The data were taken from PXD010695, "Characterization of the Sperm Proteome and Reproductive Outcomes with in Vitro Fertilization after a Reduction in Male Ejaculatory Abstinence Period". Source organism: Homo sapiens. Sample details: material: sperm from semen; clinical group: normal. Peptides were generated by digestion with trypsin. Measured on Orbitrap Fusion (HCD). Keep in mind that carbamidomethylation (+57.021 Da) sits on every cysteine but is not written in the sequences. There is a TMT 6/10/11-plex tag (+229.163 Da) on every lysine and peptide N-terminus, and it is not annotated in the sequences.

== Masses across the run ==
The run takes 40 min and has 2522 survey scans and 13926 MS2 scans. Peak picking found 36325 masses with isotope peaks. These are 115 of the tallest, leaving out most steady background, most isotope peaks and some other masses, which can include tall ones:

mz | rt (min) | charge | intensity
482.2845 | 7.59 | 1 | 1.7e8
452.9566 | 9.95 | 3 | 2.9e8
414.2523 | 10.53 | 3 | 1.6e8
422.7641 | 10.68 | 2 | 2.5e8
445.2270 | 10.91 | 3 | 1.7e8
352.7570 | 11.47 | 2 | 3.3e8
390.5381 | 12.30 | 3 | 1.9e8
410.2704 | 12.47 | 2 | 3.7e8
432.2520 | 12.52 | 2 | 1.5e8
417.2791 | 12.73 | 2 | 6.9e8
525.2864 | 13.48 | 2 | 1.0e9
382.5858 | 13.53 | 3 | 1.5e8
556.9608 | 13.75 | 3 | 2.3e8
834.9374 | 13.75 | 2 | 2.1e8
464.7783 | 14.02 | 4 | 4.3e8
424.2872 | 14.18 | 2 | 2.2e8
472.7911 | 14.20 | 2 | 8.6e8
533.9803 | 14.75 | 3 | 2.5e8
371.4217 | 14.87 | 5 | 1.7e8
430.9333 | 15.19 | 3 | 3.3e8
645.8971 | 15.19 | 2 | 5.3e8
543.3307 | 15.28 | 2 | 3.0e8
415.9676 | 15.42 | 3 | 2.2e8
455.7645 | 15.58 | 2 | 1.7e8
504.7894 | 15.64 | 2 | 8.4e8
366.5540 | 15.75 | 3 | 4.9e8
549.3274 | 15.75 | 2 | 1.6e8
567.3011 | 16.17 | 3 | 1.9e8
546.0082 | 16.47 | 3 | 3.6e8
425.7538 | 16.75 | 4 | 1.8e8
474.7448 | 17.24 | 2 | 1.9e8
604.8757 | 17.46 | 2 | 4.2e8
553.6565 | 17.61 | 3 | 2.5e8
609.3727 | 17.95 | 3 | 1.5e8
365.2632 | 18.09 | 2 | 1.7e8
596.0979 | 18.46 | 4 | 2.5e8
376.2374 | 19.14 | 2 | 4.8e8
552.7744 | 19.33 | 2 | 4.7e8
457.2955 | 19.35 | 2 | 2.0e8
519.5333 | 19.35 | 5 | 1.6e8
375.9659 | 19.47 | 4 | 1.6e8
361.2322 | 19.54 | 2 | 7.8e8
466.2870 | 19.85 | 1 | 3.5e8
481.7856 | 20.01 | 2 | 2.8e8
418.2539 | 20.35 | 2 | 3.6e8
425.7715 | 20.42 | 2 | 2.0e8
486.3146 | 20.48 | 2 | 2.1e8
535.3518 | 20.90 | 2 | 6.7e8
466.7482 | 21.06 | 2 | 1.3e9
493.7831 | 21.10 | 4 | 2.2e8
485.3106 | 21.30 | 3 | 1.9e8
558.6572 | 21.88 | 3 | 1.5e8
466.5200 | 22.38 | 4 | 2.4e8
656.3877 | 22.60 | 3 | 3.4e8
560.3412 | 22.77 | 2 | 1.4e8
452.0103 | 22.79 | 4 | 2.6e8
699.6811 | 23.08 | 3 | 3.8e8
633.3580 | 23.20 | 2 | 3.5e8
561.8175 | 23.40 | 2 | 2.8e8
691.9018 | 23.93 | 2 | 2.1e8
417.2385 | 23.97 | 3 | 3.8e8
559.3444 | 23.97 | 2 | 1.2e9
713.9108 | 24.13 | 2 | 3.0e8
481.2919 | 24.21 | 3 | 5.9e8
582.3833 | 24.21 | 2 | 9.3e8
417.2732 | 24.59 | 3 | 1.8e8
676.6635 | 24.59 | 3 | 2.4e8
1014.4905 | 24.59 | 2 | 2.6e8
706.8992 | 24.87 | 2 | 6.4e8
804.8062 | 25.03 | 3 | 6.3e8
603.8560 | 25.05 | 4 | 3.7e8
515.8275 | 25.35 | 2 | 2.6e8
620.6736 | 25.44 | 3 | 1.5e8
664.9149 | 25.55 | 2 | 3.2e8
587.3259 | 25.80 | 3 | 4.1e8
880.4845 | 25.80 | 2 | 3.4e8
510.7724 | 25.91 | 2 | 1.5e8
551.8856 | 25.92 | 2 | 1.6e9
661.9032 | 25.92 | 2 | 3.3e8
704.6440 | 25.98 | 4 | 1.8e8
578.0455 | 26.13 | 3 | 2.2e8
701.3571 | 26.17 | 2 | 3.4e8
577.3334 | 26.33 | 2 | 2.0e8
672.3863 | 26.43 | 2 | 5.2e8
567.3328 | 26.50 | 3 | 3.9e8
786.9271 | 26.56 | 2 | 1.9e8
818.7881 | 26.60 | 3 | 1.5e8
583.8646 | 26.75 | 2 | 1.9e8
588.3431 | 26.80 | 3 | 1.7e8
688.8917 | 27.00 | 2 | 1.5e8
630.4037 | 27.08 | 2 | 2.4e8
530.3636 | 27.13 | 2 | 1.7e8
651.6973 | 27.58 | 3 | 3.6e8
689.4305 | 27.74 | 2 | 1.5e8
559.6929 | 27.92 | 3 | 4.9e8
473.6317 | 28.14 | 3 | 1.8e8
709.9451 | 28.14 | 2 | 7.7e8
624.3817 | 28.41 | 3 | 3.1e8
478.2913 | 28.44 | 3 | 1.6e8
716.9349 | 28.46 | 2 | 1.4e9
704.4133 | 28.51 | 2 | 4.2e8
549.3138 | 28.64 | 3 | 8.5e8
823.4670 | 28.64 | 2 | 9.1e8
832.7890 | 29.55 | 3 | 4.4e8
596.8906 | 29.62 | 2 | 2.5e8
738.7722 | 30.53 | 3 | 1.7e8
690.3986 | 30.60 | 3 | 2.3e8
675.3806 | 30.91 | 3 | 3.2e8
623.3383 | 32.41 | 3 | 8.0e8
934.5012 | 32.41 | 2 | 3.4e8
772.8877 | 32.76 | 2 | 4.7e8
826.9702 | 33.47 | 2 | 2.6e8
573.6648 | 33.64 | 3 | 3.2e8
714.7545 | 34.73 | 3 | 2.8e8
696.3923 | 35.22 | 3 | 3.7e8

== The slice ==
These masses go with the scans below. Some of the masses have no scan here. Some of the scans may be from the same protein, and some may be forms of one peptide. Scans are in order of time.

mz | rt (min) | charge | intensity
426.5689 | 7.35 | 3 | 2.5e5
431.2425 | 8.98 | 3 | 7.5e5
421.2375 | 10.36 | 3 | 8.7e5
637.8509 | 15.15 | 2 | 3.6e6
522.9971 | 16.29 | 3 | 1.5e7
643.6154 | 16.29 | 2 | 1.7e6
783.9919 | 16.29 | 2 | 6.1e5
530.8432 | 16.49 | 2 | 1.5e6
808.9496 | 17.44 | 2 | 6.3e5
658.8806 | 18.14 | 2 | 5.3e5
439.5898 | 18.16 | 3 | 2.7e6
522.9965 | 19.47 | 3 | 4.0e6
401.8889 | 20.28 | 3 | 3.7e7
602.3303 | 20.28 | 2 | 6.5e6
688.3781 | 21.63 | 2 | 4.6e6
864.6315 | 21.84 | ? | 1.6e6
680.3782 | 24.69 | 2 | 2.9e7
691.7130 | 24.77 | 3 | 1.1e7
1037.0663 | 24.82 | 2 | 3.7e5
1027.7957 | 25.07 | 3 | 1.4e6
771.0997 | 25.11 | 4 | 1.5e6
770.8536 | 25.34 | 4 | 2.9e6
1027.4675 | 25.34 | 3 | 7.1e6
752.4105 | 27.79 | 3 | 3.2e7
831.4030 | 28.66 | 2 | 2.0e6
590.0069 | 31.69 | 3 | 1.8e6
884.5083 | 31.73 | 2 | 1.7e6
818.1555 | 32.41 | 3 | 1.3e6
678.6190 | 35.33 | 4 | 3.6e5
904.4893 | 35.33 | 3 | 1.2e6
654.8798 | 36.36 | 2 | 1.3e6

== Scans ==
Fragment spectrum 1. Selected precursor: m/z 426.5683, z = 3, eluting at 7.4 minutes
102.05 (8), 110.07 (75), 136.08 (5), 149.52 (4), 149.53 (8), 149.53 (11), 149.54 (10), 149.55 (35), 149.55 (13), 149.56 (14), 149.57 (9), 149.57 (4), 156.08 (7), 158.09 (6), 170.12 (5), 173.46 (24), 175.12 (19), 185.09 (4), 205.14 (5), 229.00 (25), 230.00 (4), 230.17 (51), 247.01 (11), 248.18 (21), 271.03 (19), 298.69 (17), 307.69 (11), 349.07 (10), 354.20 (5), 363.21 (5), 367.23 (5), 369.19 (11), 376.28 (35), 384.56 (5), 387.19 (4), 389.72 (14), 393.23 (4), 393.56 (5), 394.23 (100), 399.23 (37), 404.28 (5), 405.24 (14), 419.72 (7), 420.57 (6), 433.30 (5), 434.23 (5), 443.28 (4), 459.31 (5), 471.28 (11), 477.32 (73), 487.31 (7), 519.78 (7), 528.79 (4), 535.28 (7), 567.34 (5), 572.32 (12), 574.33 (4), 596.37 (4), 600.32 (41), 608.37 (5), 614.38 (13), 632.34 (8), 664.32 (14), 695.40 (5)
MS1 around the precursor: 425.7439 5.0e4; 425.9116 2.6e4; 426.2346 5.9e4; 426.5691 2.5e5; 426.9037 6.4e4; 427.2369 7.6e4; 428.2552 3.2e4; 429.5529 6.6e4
Ions assigned: y1 +K at 376.28, y2 +T at 477.32, y3 +H at 614.38, y3(2+) at 307.69, b2 +GM[Oxidation] at 434.23, b3 +T at 535.28, b4 +E at 664.32, y2-18 at 459.31, y3-18 at 596.37, y3-18(2+) at 298.69, y4-18(2+) at 363.21, b3-64 at 471.28, b4-64 at 600.32, p-64(3+) at 405.24, p-18(3+) at 420.57, imm E at 102.05, imm H at 110.07, whole tag at 230.17
Match: GM[Oxidation]TEHTK
Conf.: fairly high
Runners-up: nothing close

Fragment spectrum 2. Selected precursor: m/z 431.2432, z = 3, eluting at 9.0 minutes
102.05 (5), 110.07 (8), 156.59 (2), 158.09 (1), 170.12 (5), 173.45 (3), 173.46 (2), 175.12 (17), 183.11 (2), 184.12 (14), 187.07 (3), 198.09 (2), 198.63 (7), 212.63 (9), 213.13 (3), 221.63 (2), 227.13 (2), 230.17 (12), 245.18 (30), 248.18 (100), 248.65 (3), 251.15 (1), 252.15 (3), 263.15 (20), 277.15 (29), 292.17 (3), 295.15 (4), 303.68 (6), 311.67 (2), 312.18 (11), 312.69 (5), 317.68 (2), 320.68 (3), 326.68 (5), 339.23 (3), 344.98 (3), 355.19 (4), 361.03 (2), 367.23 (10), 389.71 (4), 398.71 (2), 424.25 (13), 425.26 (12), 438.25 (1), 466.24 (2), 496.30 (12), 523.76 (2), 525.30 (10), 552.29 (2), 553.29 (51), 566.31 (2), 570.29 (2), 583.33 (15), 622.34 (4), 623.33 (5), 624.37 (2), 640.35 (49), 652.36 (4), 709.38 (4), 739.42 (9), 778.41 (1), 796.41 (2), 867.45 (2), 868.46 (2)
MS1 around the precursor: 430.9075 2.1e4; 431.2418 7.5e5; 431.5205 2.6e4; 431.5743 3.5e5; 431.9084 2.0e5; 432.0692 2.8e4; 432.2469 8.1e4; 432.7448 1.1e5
Ions assigned: y1 +R at 175.12, y2 +H at 312.18, y2(2+) at 156.59, y3 +L at 425.26, y3(2+) at 213.13, y4 +A at 496.30, y4(2+) at 248.65, y5 +S at 583.33, y5(2+) at 292.17, y6 +G at 640.35, y6(2+) at 320.68, y7 +V at 739.42, y8 +E at 868.46, b1 +H at 367.23, b1(2+) at 184.12, b2 +G at 424.25, b2(2+) at 212.63, b3 +E at 553.29, b3(2+) at 277.15, b4 +V at 652.36, b4(2+) at 326.68, b5 +G at 709.38, b5(2+) at 355.19, b6 +S at 796.41, b6(2+) at 398.71, b7 +A at 867.45, y1-17 at 158.09, y2-17 at 295.15, y5-17 at 566.31, y6-18 at 622.34, y6-17 at 623.33, y6-18(2+) at 311.67, b4-18(2+) at 317.68, b6-18 at 778.41, b6-18(2+) at 389.71, a1 at 339.23, a3 at 525.30, a4 at 624.37, GE internal at 187.07, LH internal at 251.15, imm E at 102.05, imm H at 110.07, whole tag at 230.17
Match: HGEVGSALHR
Conf.: high
Runners-up: nothing close

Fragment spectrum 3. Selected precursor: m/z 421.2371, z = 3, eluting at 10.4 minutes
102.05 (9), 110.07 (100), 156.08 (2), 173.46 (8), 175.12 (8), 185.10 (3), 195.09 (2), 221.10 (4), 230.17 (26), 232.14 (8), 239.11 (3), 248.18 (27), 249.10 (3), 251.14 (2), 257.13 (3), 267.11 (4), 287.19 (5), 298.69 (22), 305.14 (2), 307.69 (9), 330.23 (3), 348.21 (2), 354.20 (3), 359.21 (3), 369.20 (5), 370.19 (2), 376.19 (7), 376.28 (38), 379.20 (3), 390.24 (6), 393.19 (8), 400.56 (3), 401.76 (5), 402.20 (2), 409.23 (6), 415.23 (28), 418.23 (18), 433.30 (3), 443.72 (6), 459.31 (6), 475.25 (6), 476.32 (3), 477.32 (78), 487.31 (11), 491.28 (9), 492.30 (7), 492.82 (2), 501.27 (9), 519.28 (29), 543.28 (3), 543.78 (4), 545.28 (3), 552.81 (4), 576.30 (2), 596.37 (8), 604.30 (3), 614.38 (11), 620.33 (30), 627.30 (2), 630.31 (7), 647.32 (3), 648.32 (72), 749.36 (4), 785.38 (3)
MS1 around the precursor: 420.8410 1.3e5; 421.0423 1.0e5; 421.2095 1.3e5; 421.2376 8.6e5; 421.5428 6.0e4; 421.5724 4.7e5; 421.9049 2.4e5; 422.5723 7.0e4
Against scan 1, the neutral mass is about 15.99 Da lighter. Shared peaks include scan 1's y1, y2, y3 and y3(2+). Moved by the same mass: that scan's b2 to 418.23, b3 to 519.28, b4 to 648.32.
Ions assigned: y1 +K at 376.28, y2 +T at 477.32, y3 +H at 614.38, y3(2+) at 307.69, b1 +G at 287.19, b2 +M at 418.23, b3 +T at 519.28, b4 +E at 648.32, b5 +H at 785.38, b5(2+) at 393.19, b6(2+) +T at 443.72, y2-18 at 459.31, y3-18 at 596.37, y3-18(2+) at 298.69, b3-18 at 501.27, b4-18 at 630.31, a2 at 390.24, a3 at 491.28, a4 at 620.33, p-18(3+) at 415.23, HT-18 internal at 221.10, HT internal at 239.11, EH-18 internal at 249.10, EH internal at 267.11, imm E at 102.05, imm H at 110.07, whole tag at 230.17
Match: GMTEHTK
Conf.: high
Runners-up: nothing close

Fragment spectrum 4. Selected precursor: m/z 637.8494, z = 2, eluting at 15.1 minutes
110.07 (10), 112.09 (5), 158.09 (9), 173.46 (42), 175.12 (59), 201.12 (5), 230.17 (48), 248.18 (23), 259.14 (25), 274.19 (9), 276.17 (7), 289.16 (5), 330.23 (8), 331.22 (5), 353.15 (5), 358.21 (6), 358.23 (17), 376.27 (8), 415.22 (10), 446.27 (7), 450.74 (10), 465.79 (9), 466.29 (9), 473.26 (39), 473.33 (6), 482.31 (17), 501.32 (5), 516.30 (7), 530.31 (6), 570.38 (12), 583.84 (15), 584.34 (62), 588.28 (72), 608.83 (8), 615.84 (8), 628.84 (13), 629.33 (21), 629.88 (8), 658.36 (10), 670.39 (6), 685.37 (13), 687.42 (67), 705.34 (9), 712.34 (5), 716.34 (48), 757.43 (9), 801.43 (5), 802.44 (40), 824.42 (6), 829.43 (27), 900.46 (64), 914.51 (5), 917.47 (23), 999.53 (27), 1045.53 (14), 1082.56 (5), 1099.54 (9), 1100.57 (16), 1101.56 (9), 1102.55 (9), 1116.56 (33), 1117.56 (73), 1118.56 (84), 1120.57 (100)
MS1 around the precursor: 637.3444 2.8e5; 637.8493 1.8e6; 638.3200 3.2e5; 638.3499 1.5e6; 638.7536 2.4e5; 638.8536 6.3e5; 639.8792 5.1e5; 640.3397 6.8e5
Ions assigned: y1 +R at 175.12, y2 +T at 276.17, y4 +AV at 446.27, y6 +QL at 687.42, y7 +D at 802.44, y8 +D at 917.47, b1 +Q at 358.23, b2 +D at 473.26, b3 +D at 588.28, b4 +Q at 716.34, b5 +L at 829.43, b6 +A at 900.46, b7 +V at 999.53, b8 +T at 1100.57, y1-17 at 158.09, y2-17 at 259.14, y3-17 at 358.21, y6-17 at 670.39, b8-18 at 1082.56, a1 at 330.23, a5 at 801.43, p-18(2+) at 628.84, p-17(2+) at 629.33, VT internal at 201.12, imm R-17 at 112.09, whole tag at 230.17
Match: QDDQLAVTR
Conf.: high
Runners-up: nothing close

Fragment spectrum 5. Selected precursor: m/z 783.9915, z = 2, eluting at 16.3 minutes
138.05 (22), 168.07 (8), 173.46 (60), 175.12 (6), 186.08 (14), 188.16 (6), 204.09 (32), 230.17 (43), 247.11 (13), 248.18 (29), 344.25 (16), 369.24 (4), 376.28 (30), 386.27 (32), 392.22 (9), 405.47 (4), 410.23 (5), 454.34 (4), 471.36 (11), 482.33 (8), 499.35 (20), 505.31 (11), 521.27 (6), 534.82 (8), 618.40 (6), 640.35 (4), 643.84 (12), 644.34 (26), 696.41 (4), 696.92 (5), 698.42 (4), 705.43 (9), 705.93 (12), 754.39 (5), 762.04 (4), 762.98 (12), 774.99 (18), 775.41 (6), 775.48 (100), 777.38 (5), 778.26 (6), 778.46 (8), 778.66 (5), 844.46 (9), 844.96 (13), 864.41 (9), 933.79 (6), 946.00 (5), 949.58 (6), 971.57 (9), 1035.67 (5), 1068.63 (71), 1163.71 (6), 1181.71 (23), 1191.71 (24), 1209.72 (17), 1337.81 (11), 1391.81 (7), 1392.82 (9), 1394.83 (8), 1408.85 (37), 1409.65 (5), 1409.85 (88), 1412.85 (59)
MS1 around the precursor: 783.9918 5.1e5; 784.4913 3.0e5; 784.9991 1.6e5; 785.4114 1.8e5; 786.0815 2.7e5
Ions assigned: y1 +K at 376.28, y2 +E at 505.31, y3 +I at 618.40, y6 +PQQ at 971.57, y7 +P at 1068.63, y7(2+) at 534.82, y8 +L at 1181.71, b1 +R at 386.27, b2 +L at 499.35, b6 at 949.58, b8 +IE at 1191.71, y8-18 at 1163.71, b2-17 at 482.33, a2 at 471.36, p-18(2+) at 774.99, p-17(2+) at 775.48, whole tag at 230.17
Match: RLPPQQIEK
Conf.: high
Runners-up: nothing close

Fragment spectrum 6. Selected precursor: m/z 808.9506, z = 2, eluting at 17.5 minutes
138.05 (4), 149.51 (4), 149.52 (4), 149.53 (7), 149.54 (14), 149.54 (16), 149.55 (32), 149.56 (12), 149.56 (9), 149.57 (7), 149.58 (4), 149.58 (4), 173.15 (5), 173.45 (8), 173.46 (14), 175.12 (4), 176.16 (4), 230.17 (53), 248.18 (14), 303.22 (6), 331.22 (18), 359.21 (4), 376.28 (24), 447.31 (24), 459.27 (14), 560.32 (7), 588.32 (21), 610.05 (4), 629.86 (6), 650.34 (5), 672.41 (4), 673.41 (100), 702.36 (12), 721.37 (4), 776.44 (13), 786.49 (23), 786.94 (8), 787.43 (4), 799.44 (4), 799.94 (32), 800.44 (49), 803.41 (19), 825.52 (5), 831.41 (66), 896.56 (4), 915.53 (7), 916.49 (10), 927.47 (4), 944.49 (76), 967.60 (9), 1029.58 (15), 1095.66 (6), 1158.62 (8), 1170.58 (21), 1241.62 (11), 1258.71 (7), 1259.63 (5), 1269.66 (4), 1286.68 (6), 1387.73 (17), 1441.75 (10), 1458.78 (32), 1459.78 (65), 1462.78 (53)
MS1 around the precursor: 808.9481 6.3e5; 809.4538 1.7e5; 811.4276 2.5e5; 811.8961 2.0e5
Ions assigned: y1 +K at 376.28, y2 +A at 447.31, y4 +PE at 673.41, y5 +L at 786.49, y6 +E at 915.53, y7 +N at 1029.58, y8 +E at 1158.62, y9 +Q at 1286.68, b1 +T at 331.22, b2 +Q at 459.27, b3 +E at 588.32, b4 +N at 702.36, b5 +E at 831.41, b6 +L at 944.49, b8 +PE at 1170.58, b9 +A at 1241.62, y9-17 at 1269.66, b6-17 at 927.47, a1 at 303.22, a3 at 560.32, a5 at 803.41, a6 at 916.49, p-18(2+) at 799.94, p-17(2+) at 800.44, whole tag at 230.17
Match: TQENELPEAK
Conf.: high
Runners-up: nothing close

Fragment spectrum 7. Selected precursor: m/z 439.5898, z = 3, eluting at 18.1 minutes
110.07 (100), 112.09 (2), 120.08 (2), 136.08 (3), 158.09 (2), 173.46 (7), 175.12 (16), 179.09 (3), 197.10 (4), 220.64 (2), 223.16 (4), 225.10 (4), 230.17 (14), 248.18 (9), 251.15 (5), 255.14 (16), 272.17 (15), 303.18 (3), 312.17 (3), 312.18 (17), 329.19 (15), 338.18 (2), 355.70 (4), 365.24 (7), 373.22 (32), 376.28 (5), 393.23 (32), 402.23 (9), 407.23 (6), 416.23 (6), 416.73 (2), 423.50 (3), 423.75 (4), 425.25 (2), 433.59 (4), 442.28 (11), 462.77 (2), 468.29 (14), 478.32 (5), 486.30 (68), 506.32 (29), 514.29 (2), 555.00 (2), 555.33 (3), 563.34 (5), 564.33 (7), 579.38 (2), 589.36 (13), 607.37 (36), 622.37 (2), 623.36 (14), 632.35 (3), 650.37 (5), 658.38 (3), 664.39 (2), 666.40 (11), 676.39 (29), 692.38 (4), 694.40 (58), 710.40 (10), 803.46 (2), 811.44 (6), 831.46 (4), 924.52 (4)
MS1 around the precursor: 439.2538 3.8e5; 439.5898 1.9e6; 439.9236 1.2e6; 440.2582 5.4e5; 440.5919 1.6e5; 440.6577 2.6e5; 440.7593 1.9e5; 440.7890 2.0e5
Ions assigned: y1 +R at 175.12, y2 +P at 272.17, y3 +T at 373.22, y4 +L at 486.30, y5 +H at 623.36, y5(2+) at 312.18, y6 +S at 710.40, y6(2+) at 355.70, y7 +T at 811.44, y8 +L at 924.52, y8(2+) at 462.77, b1 +Y at 393.23, b2 +L at 506.32, b3 +T at 607.37, b4 +S at 694.40, b5 +H at 831.46, b5(2+) at 416.23, y1-17 at 158.09, y2-17 at 255.14, y4-18 at 468.29, y5-18(2+) at 303.18, y6-18 at 692.38, b3-18 at 589.36, b4-18 at 676.39, b5-18(2+) at 407.23, b7-18(2+) at 514.29, a1 at 365.24, a2 at 478.32, a3 at 579.38, a4 at 666.40, a5 at 803.46, p-18(3+) at 433.59, SH-28 internal at 197.10, HL-28 internal at 223.16, SH internal at 225.10, HL internal at 251.15, SHL internal at 338.18, imm H at 110.07, imm R-17 at 112.09, imm Y at 136.08, whole tag at 230.17
Match: YLTSHLTPR
Conf.: high
Runners-up: nothing close

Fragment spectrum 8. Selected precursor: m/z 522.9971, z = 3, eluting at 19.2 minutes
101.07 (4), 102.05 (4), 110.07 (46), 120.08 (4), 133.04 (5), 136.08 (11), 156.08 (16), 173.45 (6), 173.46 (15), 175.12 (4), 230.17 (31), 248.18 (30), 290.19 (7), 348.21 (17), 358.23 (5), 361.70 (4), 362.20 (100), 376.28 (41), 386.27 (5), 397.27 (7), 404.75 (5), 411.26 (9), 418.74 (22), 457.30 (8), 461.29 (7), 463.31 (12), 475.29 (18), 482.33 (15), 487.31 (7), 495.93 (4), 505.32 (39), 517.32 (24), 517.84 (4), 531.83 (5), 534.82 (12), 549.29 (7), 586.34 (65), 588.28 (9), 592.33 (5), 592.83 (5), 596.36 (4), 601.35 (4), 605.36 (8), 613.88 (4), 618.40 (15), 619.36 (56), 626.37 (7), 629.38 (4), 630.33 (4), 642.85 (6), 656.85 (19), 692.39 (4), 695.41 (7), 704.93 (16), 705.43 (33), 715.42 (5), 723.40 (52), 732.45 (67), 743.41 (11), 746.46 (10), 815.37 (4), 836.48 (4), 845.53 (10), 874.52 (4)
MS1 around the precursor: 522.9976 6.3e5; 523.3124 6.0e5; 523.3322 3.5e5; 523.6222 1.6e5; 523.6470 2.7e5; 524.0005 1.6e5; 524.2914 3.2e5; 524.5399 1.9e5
The same neutral mass as scan 5, in a different charge state, but 3 min later. Recurring here: scan 5's b1, y1, y2, y3 and y7(2+).
Ions assigned: y1 +K at 376.28, y2 +E at 505.32, y3 +I at 618.40, y4 +Q at 746.46, y5 +Q at 874.52, y7(2+) +PP at 534.82, b1 +R at 386.27, b5(2+) at 411.26, b6(2+) +Q at 475.29, b7(2+) +I at 531.83, b8(2+) +E at 596.36, y2-18 at 487.31, b2-17 at 482.33, b3-17(2+) at 290.19, p-17(3+) at 517.32, imm Q at 101.07, imm E at 102.05, whole tag at 230.17
Match: RLPPQQIEK
Conf.: high
Runners-up: nothing close

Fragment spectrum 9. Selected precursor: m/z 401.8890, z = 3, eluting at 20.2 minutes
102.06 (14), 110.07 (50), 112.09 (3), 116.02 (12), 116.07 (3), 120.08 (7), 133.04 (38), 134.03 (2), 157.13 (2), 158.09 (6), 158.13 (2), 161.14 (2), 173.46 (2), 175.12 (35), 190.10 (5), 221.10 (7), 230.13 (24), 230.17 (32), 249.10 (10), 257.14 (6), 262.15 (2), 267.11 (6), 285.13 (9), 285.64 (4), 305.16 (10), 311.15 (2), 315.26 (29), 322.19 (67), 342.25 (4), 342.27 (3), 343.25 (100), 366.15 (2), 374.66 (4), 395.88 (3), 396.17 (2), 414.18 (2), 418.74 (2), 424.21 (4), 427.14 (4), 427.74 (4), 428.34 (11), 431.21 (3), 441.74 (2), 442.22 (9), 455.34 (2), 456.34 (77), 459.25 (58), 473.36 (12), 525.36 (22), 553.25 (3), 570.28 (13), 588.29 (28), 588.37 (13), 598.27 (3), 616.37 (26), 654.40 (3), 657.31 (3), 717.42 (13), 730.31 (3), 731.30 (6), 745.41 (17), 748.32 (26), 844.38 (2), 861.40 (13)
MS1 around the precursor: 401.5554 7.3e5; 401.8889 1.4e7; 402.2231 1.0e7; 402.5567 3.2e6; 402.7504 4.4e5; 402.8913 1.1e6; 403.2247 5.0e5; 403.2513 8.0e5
Ions assigned: y1 +R at 175.12, y2 +F at 322.19, y3 +H at 459.25, y3(2+) at 230.13, y4 +E at 588.29, y5 +C at 748.32, y5(2+) at 374.66, y6 +L at 861.40, y6(2+) at 431.21, b1 +L at 343.25, b2 +L at 456.34, b3 +C at 616.37, b4 +E at 745.41, b5(2+) +H at 441.74, y1-17 at 158.09, y2-17 at 305.16, y3-17 at 442.22, y4-18 at 570.28, y4-18(2+) at 285.64, y5-18 at 730.31, y5-17 at 731.30, y5-17(2+) at 366.15, y6-17 at 844.38, a1 at 315.26, a2 at 428.34, a3 at 588.37, a4 at 717.42, p-18(3+) at 395.88, EH-18 internal at 249.10, HF-28 internal at 257.14, EH internal at 267.11, HF internal at 285.13, EHF-18 internal at 396.17, EHF internal at 414.18, CEH internal at 427.14, imm E at 102.06, imm H at 110.07, imm R-17 at 112.09, imm F at 120.08, imm C(cam) at 133.04, whole tag at 230.17
Match: LLCEHFR
Conf.: high
Runners-up: nothing close

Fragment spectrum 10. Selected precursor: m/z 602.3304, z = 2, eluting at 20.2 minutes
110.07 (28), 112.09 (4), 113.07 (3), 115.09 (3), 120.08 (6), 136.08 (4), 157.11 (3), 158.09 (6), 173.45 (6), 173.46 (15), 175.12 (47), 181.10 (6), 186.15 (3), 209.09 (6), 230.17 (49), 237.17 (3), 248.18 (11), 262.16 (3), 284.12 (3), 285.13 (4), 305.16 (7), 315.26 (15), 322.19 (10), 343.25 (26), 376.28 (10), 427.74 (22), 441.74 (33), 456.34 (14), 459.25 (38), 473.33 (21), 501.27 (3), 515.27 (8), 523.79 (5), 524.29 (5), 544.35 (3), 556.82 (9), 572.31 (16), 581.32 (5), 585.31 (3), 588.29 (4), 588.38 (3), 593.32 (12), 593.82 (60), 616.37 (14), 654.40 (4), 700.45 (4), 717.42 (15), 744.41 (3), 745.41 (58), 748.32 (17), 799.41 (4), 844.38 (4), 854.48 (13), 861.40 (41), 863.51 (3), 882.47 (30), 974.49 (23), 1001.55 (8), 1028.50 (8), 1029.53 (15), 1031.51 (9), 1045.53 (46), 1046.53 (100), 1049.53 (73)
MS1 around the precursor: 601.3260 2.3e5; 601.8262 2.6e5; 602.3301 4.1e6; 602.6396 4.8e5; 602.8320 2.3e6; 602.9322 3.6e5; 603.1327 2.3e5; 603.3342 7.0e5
The same neutral mass as scan 9, in a different charge state and at about the same time. Recurring here: that scan's b4, b5(2+), y1, y2, y3, y4, y5 and y6.
Ions assigned: y1 +R at 175.12, y2 +F at 322.19, y3 +H at 459.25, y4 +E at 588.29, y5 +C at 748.32, y6 +L at 861.40, b1 +L at 343.25, b2 +L at 456.34, b3 +C at 616.37, b4 +E at 745.41, b5 +H at 882.47, b5(2+) at 441.74, b6(2+) +F at 515.27, y1-18 at 157.11, y1-17 at 158.09, y2-17 at 305.16, y6-17 at 844.38, a1 at 315.26, a3 at 588.38, a4 at 717.42, a5 at 854.48, p-18(2+) at 593.32, p-17(2+) at 593.82, HF internal at 285.13, imm H at 110.07, imm R-17 at 112.09, imm F at 120.08, whole tag at 230.17
Match: LLCEHFR
Conf.: high
Runners-up: nothing close

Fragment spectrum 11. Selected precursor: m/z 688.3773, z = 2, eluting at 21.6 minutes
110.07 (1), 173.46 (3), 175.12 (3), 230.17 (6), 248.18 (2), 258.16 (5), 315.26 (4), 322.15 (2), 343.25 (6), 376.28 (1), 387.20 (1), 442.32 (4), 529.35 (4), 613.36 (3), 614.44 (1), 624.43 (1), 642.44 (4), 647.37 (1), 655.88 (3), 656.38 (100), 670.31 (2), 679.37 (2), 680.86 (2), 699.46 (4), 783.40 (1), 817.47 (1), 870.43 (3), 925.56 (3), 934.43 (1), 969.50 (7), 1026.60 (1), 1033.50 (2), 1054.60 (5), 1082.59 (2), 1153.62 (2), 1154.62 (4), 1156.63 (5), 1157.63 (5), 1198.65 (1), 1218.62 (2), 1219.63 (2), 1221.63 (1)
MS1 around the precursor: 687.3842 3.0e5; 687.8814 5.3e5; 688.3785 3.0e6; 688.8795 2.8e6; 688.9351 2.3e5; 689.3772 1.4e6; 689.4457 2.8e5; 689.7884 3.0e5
Ions assigned: y1 +R at 175.12, y2 +M[Oxidation] at 322.15, y8 at 934.43, y9 +V at 1033.50, b1 +I at 343.25, b2 +V at 442.32, b3 +S at 529.35, b4 +I at 642.44, b5 +G at 699.46, b7 +PE at 925.56, b8 +E at 1054.60, y2-64 at 258.16, y3-64 at 387.20, y6-64 at 670.31, y7-64 at 783.40, y8-64 at 870.43, y9-64 at 969.50, b4-18 at 624.43, a1 at 315.26, a4 at 614.44, a8 at 1026.60, p-64(2+) at 656.38, p-18(2+) at 679.37, whole tag at 230.17
Match: IVSIGPEEM[Oxidation]R
Conf.: high
Runners-up: nothing close

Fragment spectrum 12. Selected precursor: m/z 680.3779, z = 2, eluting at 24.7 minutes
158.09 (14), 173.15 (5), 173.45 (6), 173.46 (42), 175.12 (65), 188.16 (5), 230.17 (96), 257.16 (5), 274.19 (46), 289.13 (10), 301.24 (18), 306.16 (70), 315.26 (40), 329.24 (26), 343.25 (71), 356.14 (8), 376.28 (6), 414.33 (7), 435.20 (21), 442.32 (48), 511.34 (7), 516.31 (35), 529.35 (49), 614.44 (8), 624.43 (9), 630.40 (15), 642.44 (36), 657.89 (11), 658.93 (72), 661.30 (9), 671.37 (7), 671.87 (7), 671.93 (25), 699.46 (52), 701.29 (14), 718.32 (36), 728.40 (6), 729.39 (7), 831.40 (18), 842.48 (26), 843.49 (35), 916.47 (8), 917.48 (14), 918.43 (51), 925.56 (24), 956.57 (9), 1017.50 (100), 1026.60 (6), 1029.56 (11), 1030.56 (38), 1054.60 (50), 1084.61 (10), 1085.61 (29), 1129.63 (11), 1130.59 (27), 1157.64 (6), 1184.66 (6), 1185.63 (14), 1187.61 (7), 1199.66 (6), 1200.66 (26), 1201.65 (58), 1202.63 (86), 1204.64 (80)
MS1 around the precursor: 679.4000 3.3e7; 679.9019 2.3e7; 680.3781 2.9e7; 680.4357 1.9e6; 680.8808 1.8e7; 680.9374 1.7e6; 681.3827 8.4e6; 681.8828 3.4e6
Compared with scan 11, the neutral mass is about 16.00 Da lighter. The peaks in common include that scan's b1, b2, b3, b4, b5, b7, b8 and y1. Moved by the same mass: that scan's y2 to 306.16, y8 to 918.43, y9 to 1017.50.
Ions assigned: y1 +R at 175.12, y2 +M at 306.16, y3 +E at 435.20, y5 +PE at 661.30, y6 +G at 718.32, y7 +I at 831.40, y8 +S at 918.43, y9 +V at 1017.50, b1 +I at 343.25, b2 +V at 442.32, b3 +S at 529.35, b4 +I at 642.44, b5 +G at 699.46, b7 +PE at 925.56, b8 +E at 1054.60, b9 +M at 1185.63, y1-17 at 158.09, y2-17 at 289.13, y6-17 at 701.29, b3-18 at 511.34, b4-18 at 624.43, a1 at 315.26, a2 at 414.33, a4 at 614.44, a8 at 1026.60, a9 at 1157.64, p-18(2+) at 671.37, p-17(2+) at 671.87, PEE internal at 356.14, whole tag at 230.17
Match: IVSIGPEEMR
Conf.: high
Runners-up: nothing close

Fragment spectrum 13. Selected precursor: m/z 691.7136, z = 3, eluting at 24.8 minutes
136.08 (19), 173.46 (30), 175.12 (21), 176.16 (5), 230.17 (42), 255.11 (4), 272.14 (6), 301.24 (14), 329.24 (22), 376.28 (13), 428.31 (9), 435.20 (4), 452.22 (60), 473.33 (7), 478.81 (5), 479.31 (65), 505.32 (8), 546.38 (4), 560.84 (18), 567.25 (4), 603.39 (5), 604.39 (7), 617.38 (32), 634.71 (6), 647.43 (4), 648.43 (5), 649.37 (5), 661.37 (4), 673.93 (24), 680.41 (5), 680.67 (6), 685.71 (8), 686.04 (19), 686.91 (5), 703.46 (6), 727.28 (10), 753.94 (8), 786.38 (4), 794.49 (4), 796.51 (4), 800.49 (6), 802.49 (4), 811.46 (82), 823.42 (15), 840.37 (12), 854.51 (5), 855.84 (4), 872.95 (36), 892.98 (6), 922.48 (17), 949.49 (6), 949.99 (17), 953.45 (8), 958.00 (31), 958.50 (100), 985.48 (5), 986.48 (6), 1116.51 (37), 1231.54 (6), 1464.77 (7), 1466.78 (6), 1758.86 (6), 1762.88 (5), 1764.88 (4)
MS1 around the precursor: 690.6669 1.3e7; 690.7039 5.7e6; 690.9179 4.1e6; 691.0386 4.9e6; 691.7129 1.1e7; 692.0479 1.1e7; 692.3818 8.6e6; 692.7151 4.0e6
Ions assigned: y1 +R at 175.12, y3 +YN at 452.22, y4 +D at 567.25, y5 +C at 727.28, y6 +L at 840.37, y7 +L at 953.45, y8 +Y at 1116.51, y9 +D at 1231.54, y11(2+) +GK at 823.42, y12(2+) +V at 872.95, b1 +V at 329.24, b2 +V at 428.31, b5(2+) +GKD at 479.31, b6(2+) +Y at 560.84, b7(2+) +L at 617.38, b8(2+) +L at 673.93, b9(2+) +C at 753.94, b10(2+) +D at 811.46, b11(2+) +Y at 892.98, y2-17 at 272.14, y3-17 at 435.20, y10-17(2+) at 786.38, a1 at 301.24, p-18(3+) at 685.71, p-17(3+) at 686.04, imm Y at 136.08, whole tag at 230.17
Match: VVGKDYLLCDYNR
Conf.: high
Runners-up: nothing close
Probable second peptide in the scan: AGPESDAQYQFTGIK [z=3] - y1 at 376.28, y3 at 546.38, y4 at 647.43, y5 at 794.49, b8 at 985.48

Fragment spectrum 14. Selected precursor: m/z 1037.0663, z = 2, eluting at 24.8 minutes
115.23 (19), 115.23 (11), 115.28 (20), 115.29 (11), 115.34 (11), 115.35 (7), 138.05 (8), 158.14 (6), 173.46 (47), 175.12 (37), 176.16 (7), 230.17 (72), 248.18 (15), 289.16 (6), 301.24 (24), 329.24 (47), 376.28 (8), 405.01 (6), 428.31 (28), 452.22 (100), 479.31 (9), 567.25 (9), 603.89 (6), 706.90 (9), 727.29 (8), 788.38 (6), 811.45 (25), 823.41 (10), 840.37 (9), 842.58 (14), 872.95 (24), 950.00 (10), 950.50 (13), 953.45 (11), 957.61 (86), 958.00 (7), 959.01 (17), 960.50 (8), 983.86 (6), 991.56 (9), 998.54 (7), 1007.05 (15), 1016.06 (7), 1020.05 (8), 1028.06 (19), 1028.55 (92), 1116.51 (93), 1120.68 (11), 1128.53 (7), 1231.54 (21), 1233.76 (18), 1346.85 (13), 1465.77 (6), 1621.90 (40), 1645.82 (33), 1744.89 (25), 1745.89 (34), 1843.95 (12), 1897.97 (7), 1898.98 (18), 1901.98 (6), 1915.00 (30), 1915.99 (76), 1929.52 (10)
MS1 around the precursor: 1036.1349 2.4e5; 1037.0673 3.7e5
Same neutral mass as scan 13, at another charge and at about the same time. Recurring here: that scan's y4, y5, y6, y7, y8, y9, y11(2+) and y12(2+).
Ions assigned: y1 +R at 175.12, y2 +N at 289.16, y3 +Y at 452.22, y4 +D at 567.25, y5 +C at 727.29, y6 +L at 840.37, y7 +L at 953.45, y8 +Y at 1116.51, y9 +D at 1231.54, y11 +GK at 1645.82, y11(2+) at 823.41, y12 +V at 1744.89, y12(2+) at 872.95, b1 +V at 329.24, b2 +V at 428.31, b4 +GK at 842.58, b5 +D at 957.61, b6 +Y at 1120.68, b7 +L at 1233.76, b8 +L at 1346.85, b10 +CD at 1621.90, b10(2+) at 811.45, b12(2+) +YN at 950.00, a1 at 301.24, p-18(2+) at 1028.06, p-17(2+) at 1028.55, whole tag at 230.17, b12(2+) iso1 at 950.50, y12 iso1 at 1745.89
Match: VVGKDYLLCDYNR
Conf.: high
Runners-up: nothing close

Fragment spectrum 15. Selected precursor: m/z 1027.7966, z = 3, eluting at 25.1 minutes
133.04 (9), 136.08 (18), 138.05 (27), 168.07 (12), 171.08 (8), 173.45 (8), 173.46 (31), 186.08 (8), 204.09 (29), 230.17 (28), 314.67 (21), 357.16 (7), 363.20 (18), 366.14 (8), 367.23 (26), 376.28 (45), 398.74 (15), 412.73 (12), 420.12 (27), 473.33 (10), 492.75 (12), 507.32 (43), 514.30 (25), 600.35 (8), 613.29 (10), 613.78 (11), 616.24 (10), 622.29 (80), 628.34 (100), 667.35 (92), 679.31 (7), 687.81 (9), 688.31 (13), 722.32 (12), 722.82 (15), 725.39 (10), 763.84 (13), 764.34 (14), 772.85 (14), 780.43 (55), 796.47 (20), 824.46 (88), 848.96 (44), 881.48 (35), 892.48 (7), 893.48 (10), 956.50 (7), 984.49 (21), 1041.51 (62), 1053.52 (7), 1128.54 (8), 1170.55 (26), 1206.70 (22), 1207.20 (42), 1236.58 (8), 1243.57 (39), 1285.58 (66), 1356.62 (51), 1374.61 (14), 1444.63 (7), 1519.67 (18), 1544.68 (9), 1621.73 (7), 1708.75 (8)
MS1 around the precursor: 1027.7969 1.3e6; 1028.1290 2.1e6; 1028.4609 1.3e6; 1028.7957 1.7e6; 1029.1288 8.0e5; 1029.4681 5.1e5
Ions assigned: y1 +K at 376.28, y2 +M at 507.32, y3 +C at 667.35, y4 +L at 780.43, y5 +T at 881.48, y7 +EC at 1170.55, y8 +N[Deamidated] at 1285.58, y9 +A at 1356.62, y10 +Y at 1519.67, b1 +H at 367.23, b2 +F at 514.30, b3 +N at 628.34, b3(2+) at 314.67, b4 +P at 725.39, b4(2+) at 363.20, b5 +V at 824.46, b5(2+) at 412.73, b6 +C at 984.49, b6(2+) at 492.75, b7 +G at 1041.51, b8 +S at 1128.54, b9 +D at 1243.57, b9(2+) at 622.29, b10 +M at 1374.61, b10(2+) at 687.81, b9-18(2+) at 613.29, b11-18(2+) at 722.32, b12-18 at 1544.68, b12-18(2+) at 772.85, a3 at 600.35, a5 at 796.47, a6 at 956.50, PVC internal at 357.16, CGSD internal at 420.12, PVCGSD internal at 616.24, imm C(cam) at 133.04, imm Y at 136.08, whole tag at 230.17, b9-18(2+) iso1 at 613.78, b10(2+) iso1 at 688.31, b11-18(2+) iso1 at 722.82
Match: HFNPVCGSDMSTYAN[Deamidated]ECTLCMK
Conf.: high
Runners-up: nothing close

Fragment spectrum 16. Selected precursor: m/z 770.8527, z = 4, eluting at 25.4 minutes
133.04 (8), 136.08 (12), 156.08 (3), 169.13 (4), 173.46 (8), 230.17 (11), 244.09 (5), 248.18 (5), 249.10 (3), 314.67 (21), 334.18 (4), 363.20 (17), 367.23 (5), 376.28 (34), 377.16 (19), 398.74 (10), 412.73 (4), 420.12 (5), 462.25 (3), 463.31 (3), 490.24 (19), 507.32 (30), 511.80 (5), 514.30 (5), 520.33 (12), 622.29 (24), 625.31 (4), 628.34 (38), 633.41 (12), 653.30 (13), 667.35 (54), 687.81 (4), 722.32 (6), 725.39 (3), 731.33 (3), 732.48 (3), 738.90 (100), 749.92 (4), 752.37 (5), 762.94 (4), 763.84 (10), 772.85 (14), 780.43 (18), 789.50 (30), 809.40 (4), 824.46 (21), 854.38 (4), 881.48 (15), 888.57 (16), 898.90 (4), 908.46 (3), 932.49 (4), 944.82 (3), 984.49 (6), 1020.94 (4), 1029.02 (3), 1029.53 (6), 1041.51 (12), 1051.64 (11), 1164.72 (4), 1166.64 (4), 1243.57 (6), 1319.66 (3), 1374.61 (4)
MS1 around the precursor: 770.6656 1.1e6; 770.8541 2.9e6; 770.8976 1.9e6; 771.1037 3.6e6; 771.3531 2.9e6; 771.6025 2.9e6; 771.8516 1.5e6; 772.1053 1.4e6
Compared with scan 15, the neutral mass is about 0.99 Da lighter. Recurring here: that scan's b9(2+), b10, b10(2+), y1, y2, y3, y4 and y5.
Ions assigned: y1 +K at 376.28, y2 +M at 507.32, y3 +C at 667.35, y3(2+) at 334.18, y4 +L at 780.43, y5 +T at 881.48, b1 +H at 367.23, b2 +F at 514.30, b3 +N at 628.34, b3(2+) at 314.67, b4 +P at 725.39, b4(2+) at 363.20, b5 +V at 824.46, b5(2+) at 412.73, b6 +C at 984.49, b7 +G at 1041.51, b9 +SD at 1243.57, b9(2+) at 622.29, b10 +M at 1374.61, b10(2+) at 687.81, b11(2+) +S at 731.33, b14(2+) +TYA at 898.90, b11-18(2+) at 722.32, b12-18(2+) at 772.85, b13-18(2+) at 854.38, NE internal at 244.09, CGSD internal at 420.12, imm C(cam) at 133.04, imm Y at 136.08, whole tag at 230.17
Match: HFNPVCGSDMSTYANECTLCMK
Conf.: high
Runners-up: nothing close

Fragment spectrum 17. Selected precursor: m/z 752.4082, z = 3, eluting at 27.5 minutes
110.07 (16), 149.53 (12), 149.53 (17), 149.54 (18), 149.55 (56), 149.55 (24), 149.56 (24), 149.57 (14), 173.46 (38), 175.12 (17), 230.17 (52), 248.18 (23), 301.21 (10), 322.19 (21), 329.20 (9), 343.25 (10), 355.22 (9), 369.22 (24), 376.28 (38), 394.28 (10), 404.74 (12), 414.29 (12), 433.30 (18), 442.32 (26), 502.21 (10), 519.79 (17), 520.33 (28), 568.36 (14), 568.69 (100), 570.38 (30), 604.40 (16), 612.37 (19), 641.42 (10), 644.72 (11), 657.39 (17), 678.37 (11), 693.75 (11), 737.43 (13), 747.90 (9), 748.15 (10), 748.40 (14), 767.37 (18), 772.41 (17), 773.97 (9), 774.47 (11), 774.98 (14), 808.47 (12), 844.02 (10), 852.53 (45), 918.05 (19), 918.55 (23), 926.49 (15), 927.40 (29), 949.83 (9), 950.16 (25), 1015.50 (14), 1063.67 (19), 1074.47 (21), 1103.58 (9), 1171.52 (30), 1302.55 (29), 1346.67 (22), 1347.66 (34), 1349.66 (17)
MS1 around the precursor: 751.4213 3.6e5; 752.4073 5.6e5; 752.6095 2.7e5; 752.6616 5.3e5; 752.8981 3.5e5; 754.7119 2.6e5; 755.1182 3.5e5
Ions assigned: y1 +K at 376.28, y2 +G at 433.30, y3 +S at 520.33, y4 +H at 657.39, y4(2+) at 329.20, y5 +D at 772.41, y7 +DQ at 1015.50, b1 +A at 301.21, b2 +I at 414.29, b4 +WH at 737.43, b4(2+) at 369.22, b5 +A at 808.47, b5(2+) at 404.74, b10(2+) at 678.37, b7-18(2+) at 519.79, imm H at 110.07, whole tag at 230.17
Match: AIWHAFTALDQDHSGK
Conf.: high
Runners-up: nothing close
Probable second peptide in the scan: SLKPLARPPGLDMPFCNTTEFR [z=4] - y1 at 175.12, y2 at 322.19, y6 at 767.37, y7 at 927.40, y8 at 1074.47, y9 at 1171.52

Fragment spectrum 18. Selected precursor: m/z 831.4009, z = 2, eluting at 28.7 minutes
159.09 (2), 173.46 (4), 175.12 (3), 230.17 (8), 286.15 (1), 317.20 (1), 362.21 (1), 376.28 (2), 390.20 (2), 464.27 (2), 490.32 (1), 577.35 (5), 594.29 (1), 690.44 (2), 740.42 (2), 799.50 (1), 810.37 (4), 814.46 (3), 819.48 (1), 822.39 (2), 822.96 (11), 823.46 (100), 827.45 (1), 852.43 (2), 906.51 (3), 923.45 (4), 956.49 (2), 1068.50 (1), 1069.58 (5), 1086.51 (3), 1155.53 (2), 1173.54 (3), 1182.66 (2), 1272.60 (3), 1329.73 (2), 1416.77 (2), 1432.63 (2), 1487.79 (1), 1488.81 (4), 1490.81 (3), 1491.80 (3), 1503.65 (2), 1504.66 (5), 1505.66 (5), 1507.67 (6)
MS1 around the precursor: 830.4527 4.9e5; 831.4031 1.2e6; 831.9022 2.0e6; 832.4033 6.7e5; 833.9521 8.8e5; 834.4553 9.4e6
Ions assigned: y1 +R at 175.12, y6 at 852.43, y8 +SE at 1068.50, y10 +GF at 1272.60, b1 +C at 390.20, b3 +GF at 594.29, b5 +SE at 810.37, b6 +L at 923.45, b7 +Y at 1086.51, b8 +S at 1173.54, y2-17 at 286.15, b8-18 at 1155.53, a1 at 362.21, p-18(2+) at 822.39, imm W at 159.09, whole tag at 230.17
Match: CGFSELYSWQR
Conf.: fairly high
Runners-up: nothing close

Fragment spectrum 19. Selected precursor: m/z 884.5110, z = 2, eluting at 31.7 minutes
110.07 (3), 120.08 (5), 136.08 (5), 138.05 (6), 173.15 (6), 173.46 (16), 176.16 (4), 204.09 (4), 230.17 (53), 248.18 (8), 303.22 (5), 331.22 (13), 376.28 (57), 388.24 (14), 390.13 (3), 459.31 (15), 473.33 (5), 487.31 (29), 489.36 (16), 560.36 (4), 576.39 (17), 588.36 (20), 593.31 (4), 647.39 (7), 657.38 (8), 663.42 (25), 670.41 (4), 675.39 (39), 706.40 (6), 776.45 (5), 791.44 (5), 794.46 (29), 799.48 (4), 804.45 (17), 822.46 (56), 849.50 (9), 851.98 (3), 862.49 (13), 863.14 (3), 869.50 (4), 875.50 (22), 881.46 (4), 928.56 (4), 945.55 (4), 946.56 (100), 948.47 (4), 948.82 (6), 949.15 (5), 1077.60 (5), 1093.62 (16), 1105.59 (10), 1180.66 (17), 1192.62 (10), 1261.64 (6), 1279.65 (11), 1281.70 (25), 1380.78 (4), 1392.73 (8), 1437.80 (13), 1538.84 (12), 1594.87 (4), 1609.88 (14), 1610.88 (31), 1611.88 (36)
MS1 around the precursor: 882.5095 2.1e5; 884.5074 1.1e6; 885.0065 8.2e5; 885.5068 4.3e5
Ions assigned: y1 +K at 376.28, y2 +I at 489.36, y3 +S at 576.39, y4 +S at 663.42, y5 +W at 849.50, y6 +P at 946.56, y7 +F at 1093.62, y8 +S at 1180.66, y9 +T at 1281.70, y10 +V at 1380.78, y11 +G at 1437.80, b1 +T at 331.22, b2 +G at 388.24, b3 +V at 487.31, b4 +T at 588.36, b5 +S at 675.39, b6 +F at 822.46, b8 +PW at 1105.59, b9 +S at 1192.62, b10 +S at 1279.65, b11 +I at 1392.73, b5-18 at 657.38, b6-18 at 804.45, b10-18 at 1261.64, a1 at 303.22, a3 at 459.31, a4 at 560.36, a5 at 647.39, a6 at 794.46, a8 at 1077.60, p-18(2+) at 875.50, imm F at 120.08, whole tag at 230.17
Match: TGVTSFPWSSIK
Conf.: high
Runners-up: nothing close

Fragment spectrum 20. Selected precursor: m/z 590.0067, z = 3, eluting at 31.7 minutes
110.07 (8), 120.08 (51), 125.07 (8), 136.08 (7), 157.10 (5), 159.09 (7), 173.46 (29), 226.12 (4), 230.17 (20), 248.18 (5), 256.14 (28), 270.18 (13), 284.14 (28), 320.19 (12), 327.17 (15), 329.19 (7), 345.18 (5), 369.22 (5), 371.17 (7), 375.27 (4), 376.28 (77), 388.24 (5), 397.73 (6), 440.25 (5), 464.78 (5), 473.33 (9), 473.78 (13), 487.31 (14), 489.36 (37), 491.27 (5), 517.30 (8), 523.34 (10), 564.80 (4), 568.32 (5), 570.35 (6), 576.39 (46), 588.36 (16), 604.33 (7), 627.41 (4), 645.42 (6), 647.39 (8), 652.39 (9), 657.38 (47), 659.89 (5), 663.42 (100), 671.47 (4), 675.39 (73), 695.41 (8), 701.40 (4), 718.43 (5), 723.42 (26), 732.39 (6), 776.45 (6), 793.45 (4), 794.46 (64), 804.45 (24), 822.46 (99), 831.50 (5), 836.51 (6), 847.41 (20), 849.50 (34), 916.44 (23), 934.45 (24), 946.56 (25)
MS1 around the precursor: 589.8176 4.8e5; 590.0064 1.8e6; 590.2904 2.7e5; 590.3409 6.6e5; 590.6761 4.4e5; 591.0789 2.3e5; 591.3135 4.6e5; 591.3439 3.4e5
The same neutral mass as scan 19, in a different charge state and at about the same time. Recurring here: that scan's b5, b6, y1, y2, y3, y4, y5 and y6.
Ions assigned: y1 +K at 376.28, y2 +I at 489.36, y3 +S at 576.39, y4 +S at 663.42, y5 +W at 849.50, y6 +P at 946.56, y6(2+) at 473.78, b2 +TG at 388.24, b3 +V at 487.31, b4 +T at 588.36, b5 +S at 675.39, b6 +F at 822.46, y4-18 at 645.42, y6-18(2+) at 464.78, b4-18 at 570.35, b5-18 at 657.38, b6-18 at 804.45, a5 at 647.39, a6 at 794.46, GV internal at 157.10, PW-28 internal at 256.14, PW internal at 284.14, GVTS internal at 345.18, PWS internal at 371.17, imm F at 120.08, imm W at 159.09, whole tag at 230.17
Match: TGVTSFPWSSIK
Conf.: high
Runners-up: nothing close

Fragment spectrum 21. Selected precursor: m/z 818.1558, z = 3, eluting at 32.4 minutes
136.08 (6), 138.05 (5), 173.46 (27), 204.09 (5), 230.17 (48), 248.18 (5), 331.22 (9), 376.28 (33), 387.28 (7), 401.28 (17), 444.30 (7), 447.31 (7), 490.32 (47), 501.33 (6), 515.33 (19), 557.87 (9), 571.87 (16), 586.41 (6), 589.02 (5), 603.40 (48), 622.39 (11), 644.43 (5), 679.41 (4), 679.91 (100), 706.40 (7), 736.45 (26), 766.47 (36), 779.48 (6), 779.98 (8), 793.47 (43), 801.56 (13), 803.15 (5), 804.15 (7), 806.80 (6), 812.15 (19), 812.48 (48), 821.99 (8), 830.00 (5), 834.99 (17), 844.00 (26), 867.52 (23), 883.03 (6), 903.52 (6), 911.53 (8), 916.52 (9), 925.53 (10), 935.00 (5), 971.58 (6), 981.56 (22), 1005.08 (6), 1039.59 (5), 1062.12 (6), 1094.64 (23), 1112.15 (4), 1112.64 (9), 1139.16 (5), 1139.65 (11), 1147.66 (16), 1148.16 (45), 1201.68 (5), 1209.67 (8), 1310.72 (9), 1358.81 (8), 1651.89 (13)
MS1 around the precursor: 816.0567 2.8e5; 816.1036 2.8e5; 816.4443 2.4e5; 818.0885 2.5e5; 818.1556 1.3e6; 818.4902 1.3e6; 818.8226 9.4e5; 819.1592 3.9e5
Ions assigned: y1 +K at 376.28, y2 +N at 490.32, y3 +L at 603.40, y4 +Y at 766.47, y5 +T at 867.52, y6 +N at 981.56, y7 +L at 1094.64, y8 +D at 1209.67, y9 +T at 1310.72, y12 +PML at 1651.89, y13(2+) +K at 1005.08, b1 +T at 331.22, b2 +I at 444.30, b3 +K at 801.56, b3(2+) at 401.28, b5(2+) +PM at 515.33, b6(2+) +L at 571.87, b7(2+) +T at 622.39, b8 +D at 1358.81, b8(2+) at 679.91, b9(2+) +L at 736.45, b10(2+) +N at 793.47, b11(2+) +T at 844.00, b12(2+) +Y at 925.53, b11-18(2+) at 834.99, b12-18(2+) at 916.52, p-18(3+) at 812.15, p-17(3+) at 812.48, imm Y at 136.08, whole tag at 230.17
Match: TIKPMLTDLNTYLNK
Conf.: high
Runners-up: nothing close

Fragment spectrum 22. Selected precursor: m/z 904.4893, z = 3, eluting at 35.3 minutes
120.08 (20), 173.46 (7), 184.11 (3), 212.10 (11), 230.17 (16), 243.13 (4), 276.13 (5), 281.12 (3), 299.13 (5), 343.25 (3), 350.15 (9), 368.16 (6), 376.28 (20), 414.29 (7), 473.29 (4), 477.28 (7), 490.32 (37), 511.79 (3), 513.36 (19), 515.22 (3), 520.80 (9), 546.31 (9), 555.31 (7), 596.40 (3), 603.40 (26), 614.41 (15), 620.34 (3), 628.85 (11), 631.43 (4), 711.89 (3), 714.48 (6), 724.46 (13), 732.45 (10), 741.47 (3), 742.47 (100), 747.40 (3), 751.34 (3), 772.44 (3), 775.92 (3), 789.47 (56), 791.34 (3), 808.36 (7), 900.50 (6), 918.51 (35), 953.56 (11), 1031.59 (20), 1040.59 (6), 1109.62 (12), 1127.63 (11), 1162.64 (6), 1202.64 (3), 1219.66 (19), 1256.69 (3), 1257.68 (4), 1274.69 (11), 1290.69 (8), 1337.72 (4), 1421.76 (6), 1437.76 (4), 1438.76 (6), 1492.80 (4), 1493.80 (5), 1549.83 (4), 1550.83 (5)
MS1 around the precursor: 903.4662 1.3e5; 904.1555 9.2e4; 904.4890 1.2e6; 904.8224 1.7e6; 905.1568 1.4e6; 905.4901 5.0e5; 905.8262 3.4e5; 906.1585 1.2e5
Ions assigned: y1 +K at 376.28, y2 +N at 490.32, y3 +L at 603.40, y4 +E at 732.45, y5 +G at 789.47, y6 +E at 918.51, y7 +L at 1031.59, y8 +M at 1162.64, y9 +G at 1219.66, y10 +A at 1290.69, y11 +F at 1437.76, b1 +L at 343.25, b2 +A at 414.29, b3 +V at 513.36, b4 +T at 614.41, b5 +Q at 742.47, b7 +PN at 953.56, b8 +S at 1040.59, b9 +S at 1127.63, b10 +F at 1274.69, b11 +F at 1421.76, b12 +A at 1492.80, b13 +G at 1549.83, y2-17 at 473.29, y5-17 at 772.44, y6-18 at 900.50, y9-17 at 1202.64, b4-18 at 596.40, b5-18 at 724.46, b9-18 at 1109.62, b10-18 at 1256.69, b10-17 at 1257.68, a5 at 714.48, PN-28 internal at 184.11, PN internal at 212.10, LE internal at 243.13, FAG internal at 276.13, PNS-18 internal at 281.12, PNS internal at 299.13, imm F at 120.08, whole tag at 230.17, y11 iso1 at 1438.76, b12 iso1 at 1493.80, b13 iso1 at 1550.83
Match: LAVTQPNSSFFAGMLEGELNK
Conf.: high
Runners-up: nothing close

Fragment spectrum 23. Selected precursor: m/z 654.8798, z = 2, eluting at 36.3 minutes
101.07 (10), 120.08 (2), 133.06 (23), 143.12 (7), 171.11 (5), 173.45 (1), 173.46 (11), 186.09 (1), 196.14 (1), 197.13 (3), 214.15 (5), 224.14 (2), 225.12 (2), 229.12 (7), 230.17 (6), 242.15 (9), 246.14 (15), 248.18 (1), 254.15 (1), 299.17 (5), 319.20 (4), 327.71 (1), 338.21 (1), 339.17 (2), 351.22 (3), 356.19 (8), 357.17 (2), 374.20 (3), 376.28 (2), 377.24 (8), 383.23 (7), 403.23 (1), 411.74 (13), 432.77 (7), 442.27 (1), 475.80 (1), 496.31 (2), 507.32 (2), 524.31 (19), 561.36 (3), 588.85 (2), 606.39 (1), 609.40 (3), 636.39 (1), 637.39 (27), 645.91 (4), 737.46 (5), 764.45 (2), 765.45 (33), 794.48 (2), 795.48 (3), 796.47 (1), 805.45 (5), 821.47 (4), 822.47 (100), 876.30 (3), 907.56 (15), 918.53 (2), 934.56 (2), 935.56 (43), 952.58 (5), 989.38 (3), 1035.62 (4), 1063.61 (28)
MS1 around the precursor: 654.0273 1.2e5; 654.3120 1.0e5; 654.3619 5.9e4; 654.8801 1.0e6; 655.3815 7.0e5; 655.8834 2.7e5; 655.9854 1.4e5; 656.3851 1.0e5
Ions assigned: y1 +N at 133.06, y2 +L at 246.14, y3 +Q at 374.20, b1 +F at 377.24, b2 +F at 524.31, b3 +L at 637.39, b4 +Q at 765.45, b5 +G at 822.47, b6 +I at 935.56, b7 +Q at 1063.61, y2-17 at 229.12, y3-18 at 356.19, y3-17 at 357.17, b5-17 at 805.45, b6-17 at 918.53, a2 at 496.31, a3 at 609.40, a4 at 737.46, a5 at 794.48, a6 at 907.56, a7 at 1035.62, GI-28 internal at 143.12, GI internal at 171.11, QG internal at 186.09, LQ-28 internal at 214.15, LQ internal at 242.15, LQG internal at 299.17, imm Q at 101.07, imm F at 120.08, whole tag at 230.17
Match: FFLQGIQLN
Conf.: high
Runners-up: nothing close

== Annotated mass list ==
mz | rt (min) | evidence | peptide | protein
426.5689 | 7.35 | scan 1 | GM[Oxidation]TEHTK | PICK1
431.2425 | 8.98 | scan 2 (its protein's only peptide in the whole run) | HGEVGSALHR | C10orf62 (rests on one peptide)
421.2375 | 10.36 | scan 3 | GMTEHTK | PICK1
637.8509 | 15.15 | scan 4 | QDDQLAVTR | CATIP
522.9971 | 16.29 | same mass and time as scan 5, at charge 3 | RLPPQQIEK | CAPZB
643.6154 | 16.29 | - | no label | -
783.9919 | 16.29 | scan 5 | RLPPQQIEK | CAPZB
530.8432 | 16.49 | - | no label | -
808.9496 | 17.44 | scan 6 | TQENELPEAK | FNDC8
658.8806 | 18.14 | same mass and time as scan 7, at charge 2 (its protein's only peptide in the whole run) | YLTSHLTPR | TEX44 (rests on one peptide)
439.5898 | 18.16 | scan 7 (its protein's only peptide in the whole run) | YLTSHLTPR | TEX44 (rests on one peptide)
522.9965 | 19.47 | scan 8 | RLPPQQIEK | CAPZB
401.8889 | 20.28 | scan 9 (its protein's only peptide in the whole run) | LLCEHFR | AIMP2 (rests on one peptide)
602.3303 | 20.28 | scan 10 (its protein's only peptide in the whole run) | LLCEHFR | AIMP2 (rests on one peptide)
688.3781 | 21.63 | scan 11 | IVSIGPEEM[Oxidation]R | FNDC8
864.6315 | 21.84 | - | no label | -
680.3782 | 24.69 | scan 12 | IVSIGPEEMR | FNDC8
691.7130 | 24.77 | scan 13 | VVGKDYLLCDYNR | CAPZB
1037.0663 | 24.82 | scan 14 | VVGKDYLLCDYNR | CAPZB
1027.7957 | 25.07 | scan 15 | HFNPVCGSDMSTYAN[Deamidated]ECTLCMK | SPINK2
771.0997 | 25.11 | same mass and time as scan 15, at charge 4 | HFNPVCGSDMSTYAN[Deamidated]ECTLCMK | SPINK2
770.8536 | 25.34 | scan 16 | HFNPVCGSDMSTYANECTLCMK | SPINK2
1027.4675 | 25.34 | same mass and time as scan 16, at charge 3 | HFNPVCGSDMSTYANECTLCMK | SPINK2
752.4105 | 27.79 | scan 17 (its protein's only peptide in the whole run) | AIWHAFTALDQDHSGK | SWAP70 (rests on one peptide)
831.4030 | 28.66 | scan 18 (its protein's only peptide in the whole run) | CGFSELYSWQR | IARS2 (rests on one peptide)
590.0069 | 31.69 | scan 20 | TGVTSFPWSSIK | CATIP
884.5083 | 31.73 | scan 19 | TGVTSFPWSSIK | CATIP
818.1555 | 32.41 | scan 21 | TIKPMLTDLNTYLNK | PICK1
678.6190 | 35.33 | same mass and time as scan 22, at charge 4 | LAVTQPNSSFFAGMLEGELNK | FNDC8
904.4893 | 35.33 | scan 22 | LAVTQPNSSFFAGMLEGELNK | FNDC8
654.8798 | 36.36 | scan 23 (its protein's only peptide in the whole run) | FFLQGIQLN | LAMP1 (rests on one peptide)

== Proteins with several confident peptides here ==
- Scans 1, 3 and 21: 2 peptides of PRKCA-binding protein (PICK1, Q9NRD5). These scans cover residues 165-171 and 227-241 of its 415 residues.
- Scans 4, 19 and 20: 2 peptides of Ciliogenesis-associated TTC17-interacting protein (CATIP, Q7Z7H3). These scans cover residues 140-148 and 158-169 of its 387 residues.
- Scans 5, 8, 13 and 14: 2 peptides of F-actin-capping protein subunit beta (CAPZB, P47756). These scans cover residues 15-23 and 54-66 of its 272 residues.
- Scans 6, 11, 12 and 22: 3 peptides of Fibronectin type III domain-containing protein 8 (FNDC8, Q8TC99). These scans cover residues 100-120, 220-229 and 304-313 of its 324 residues.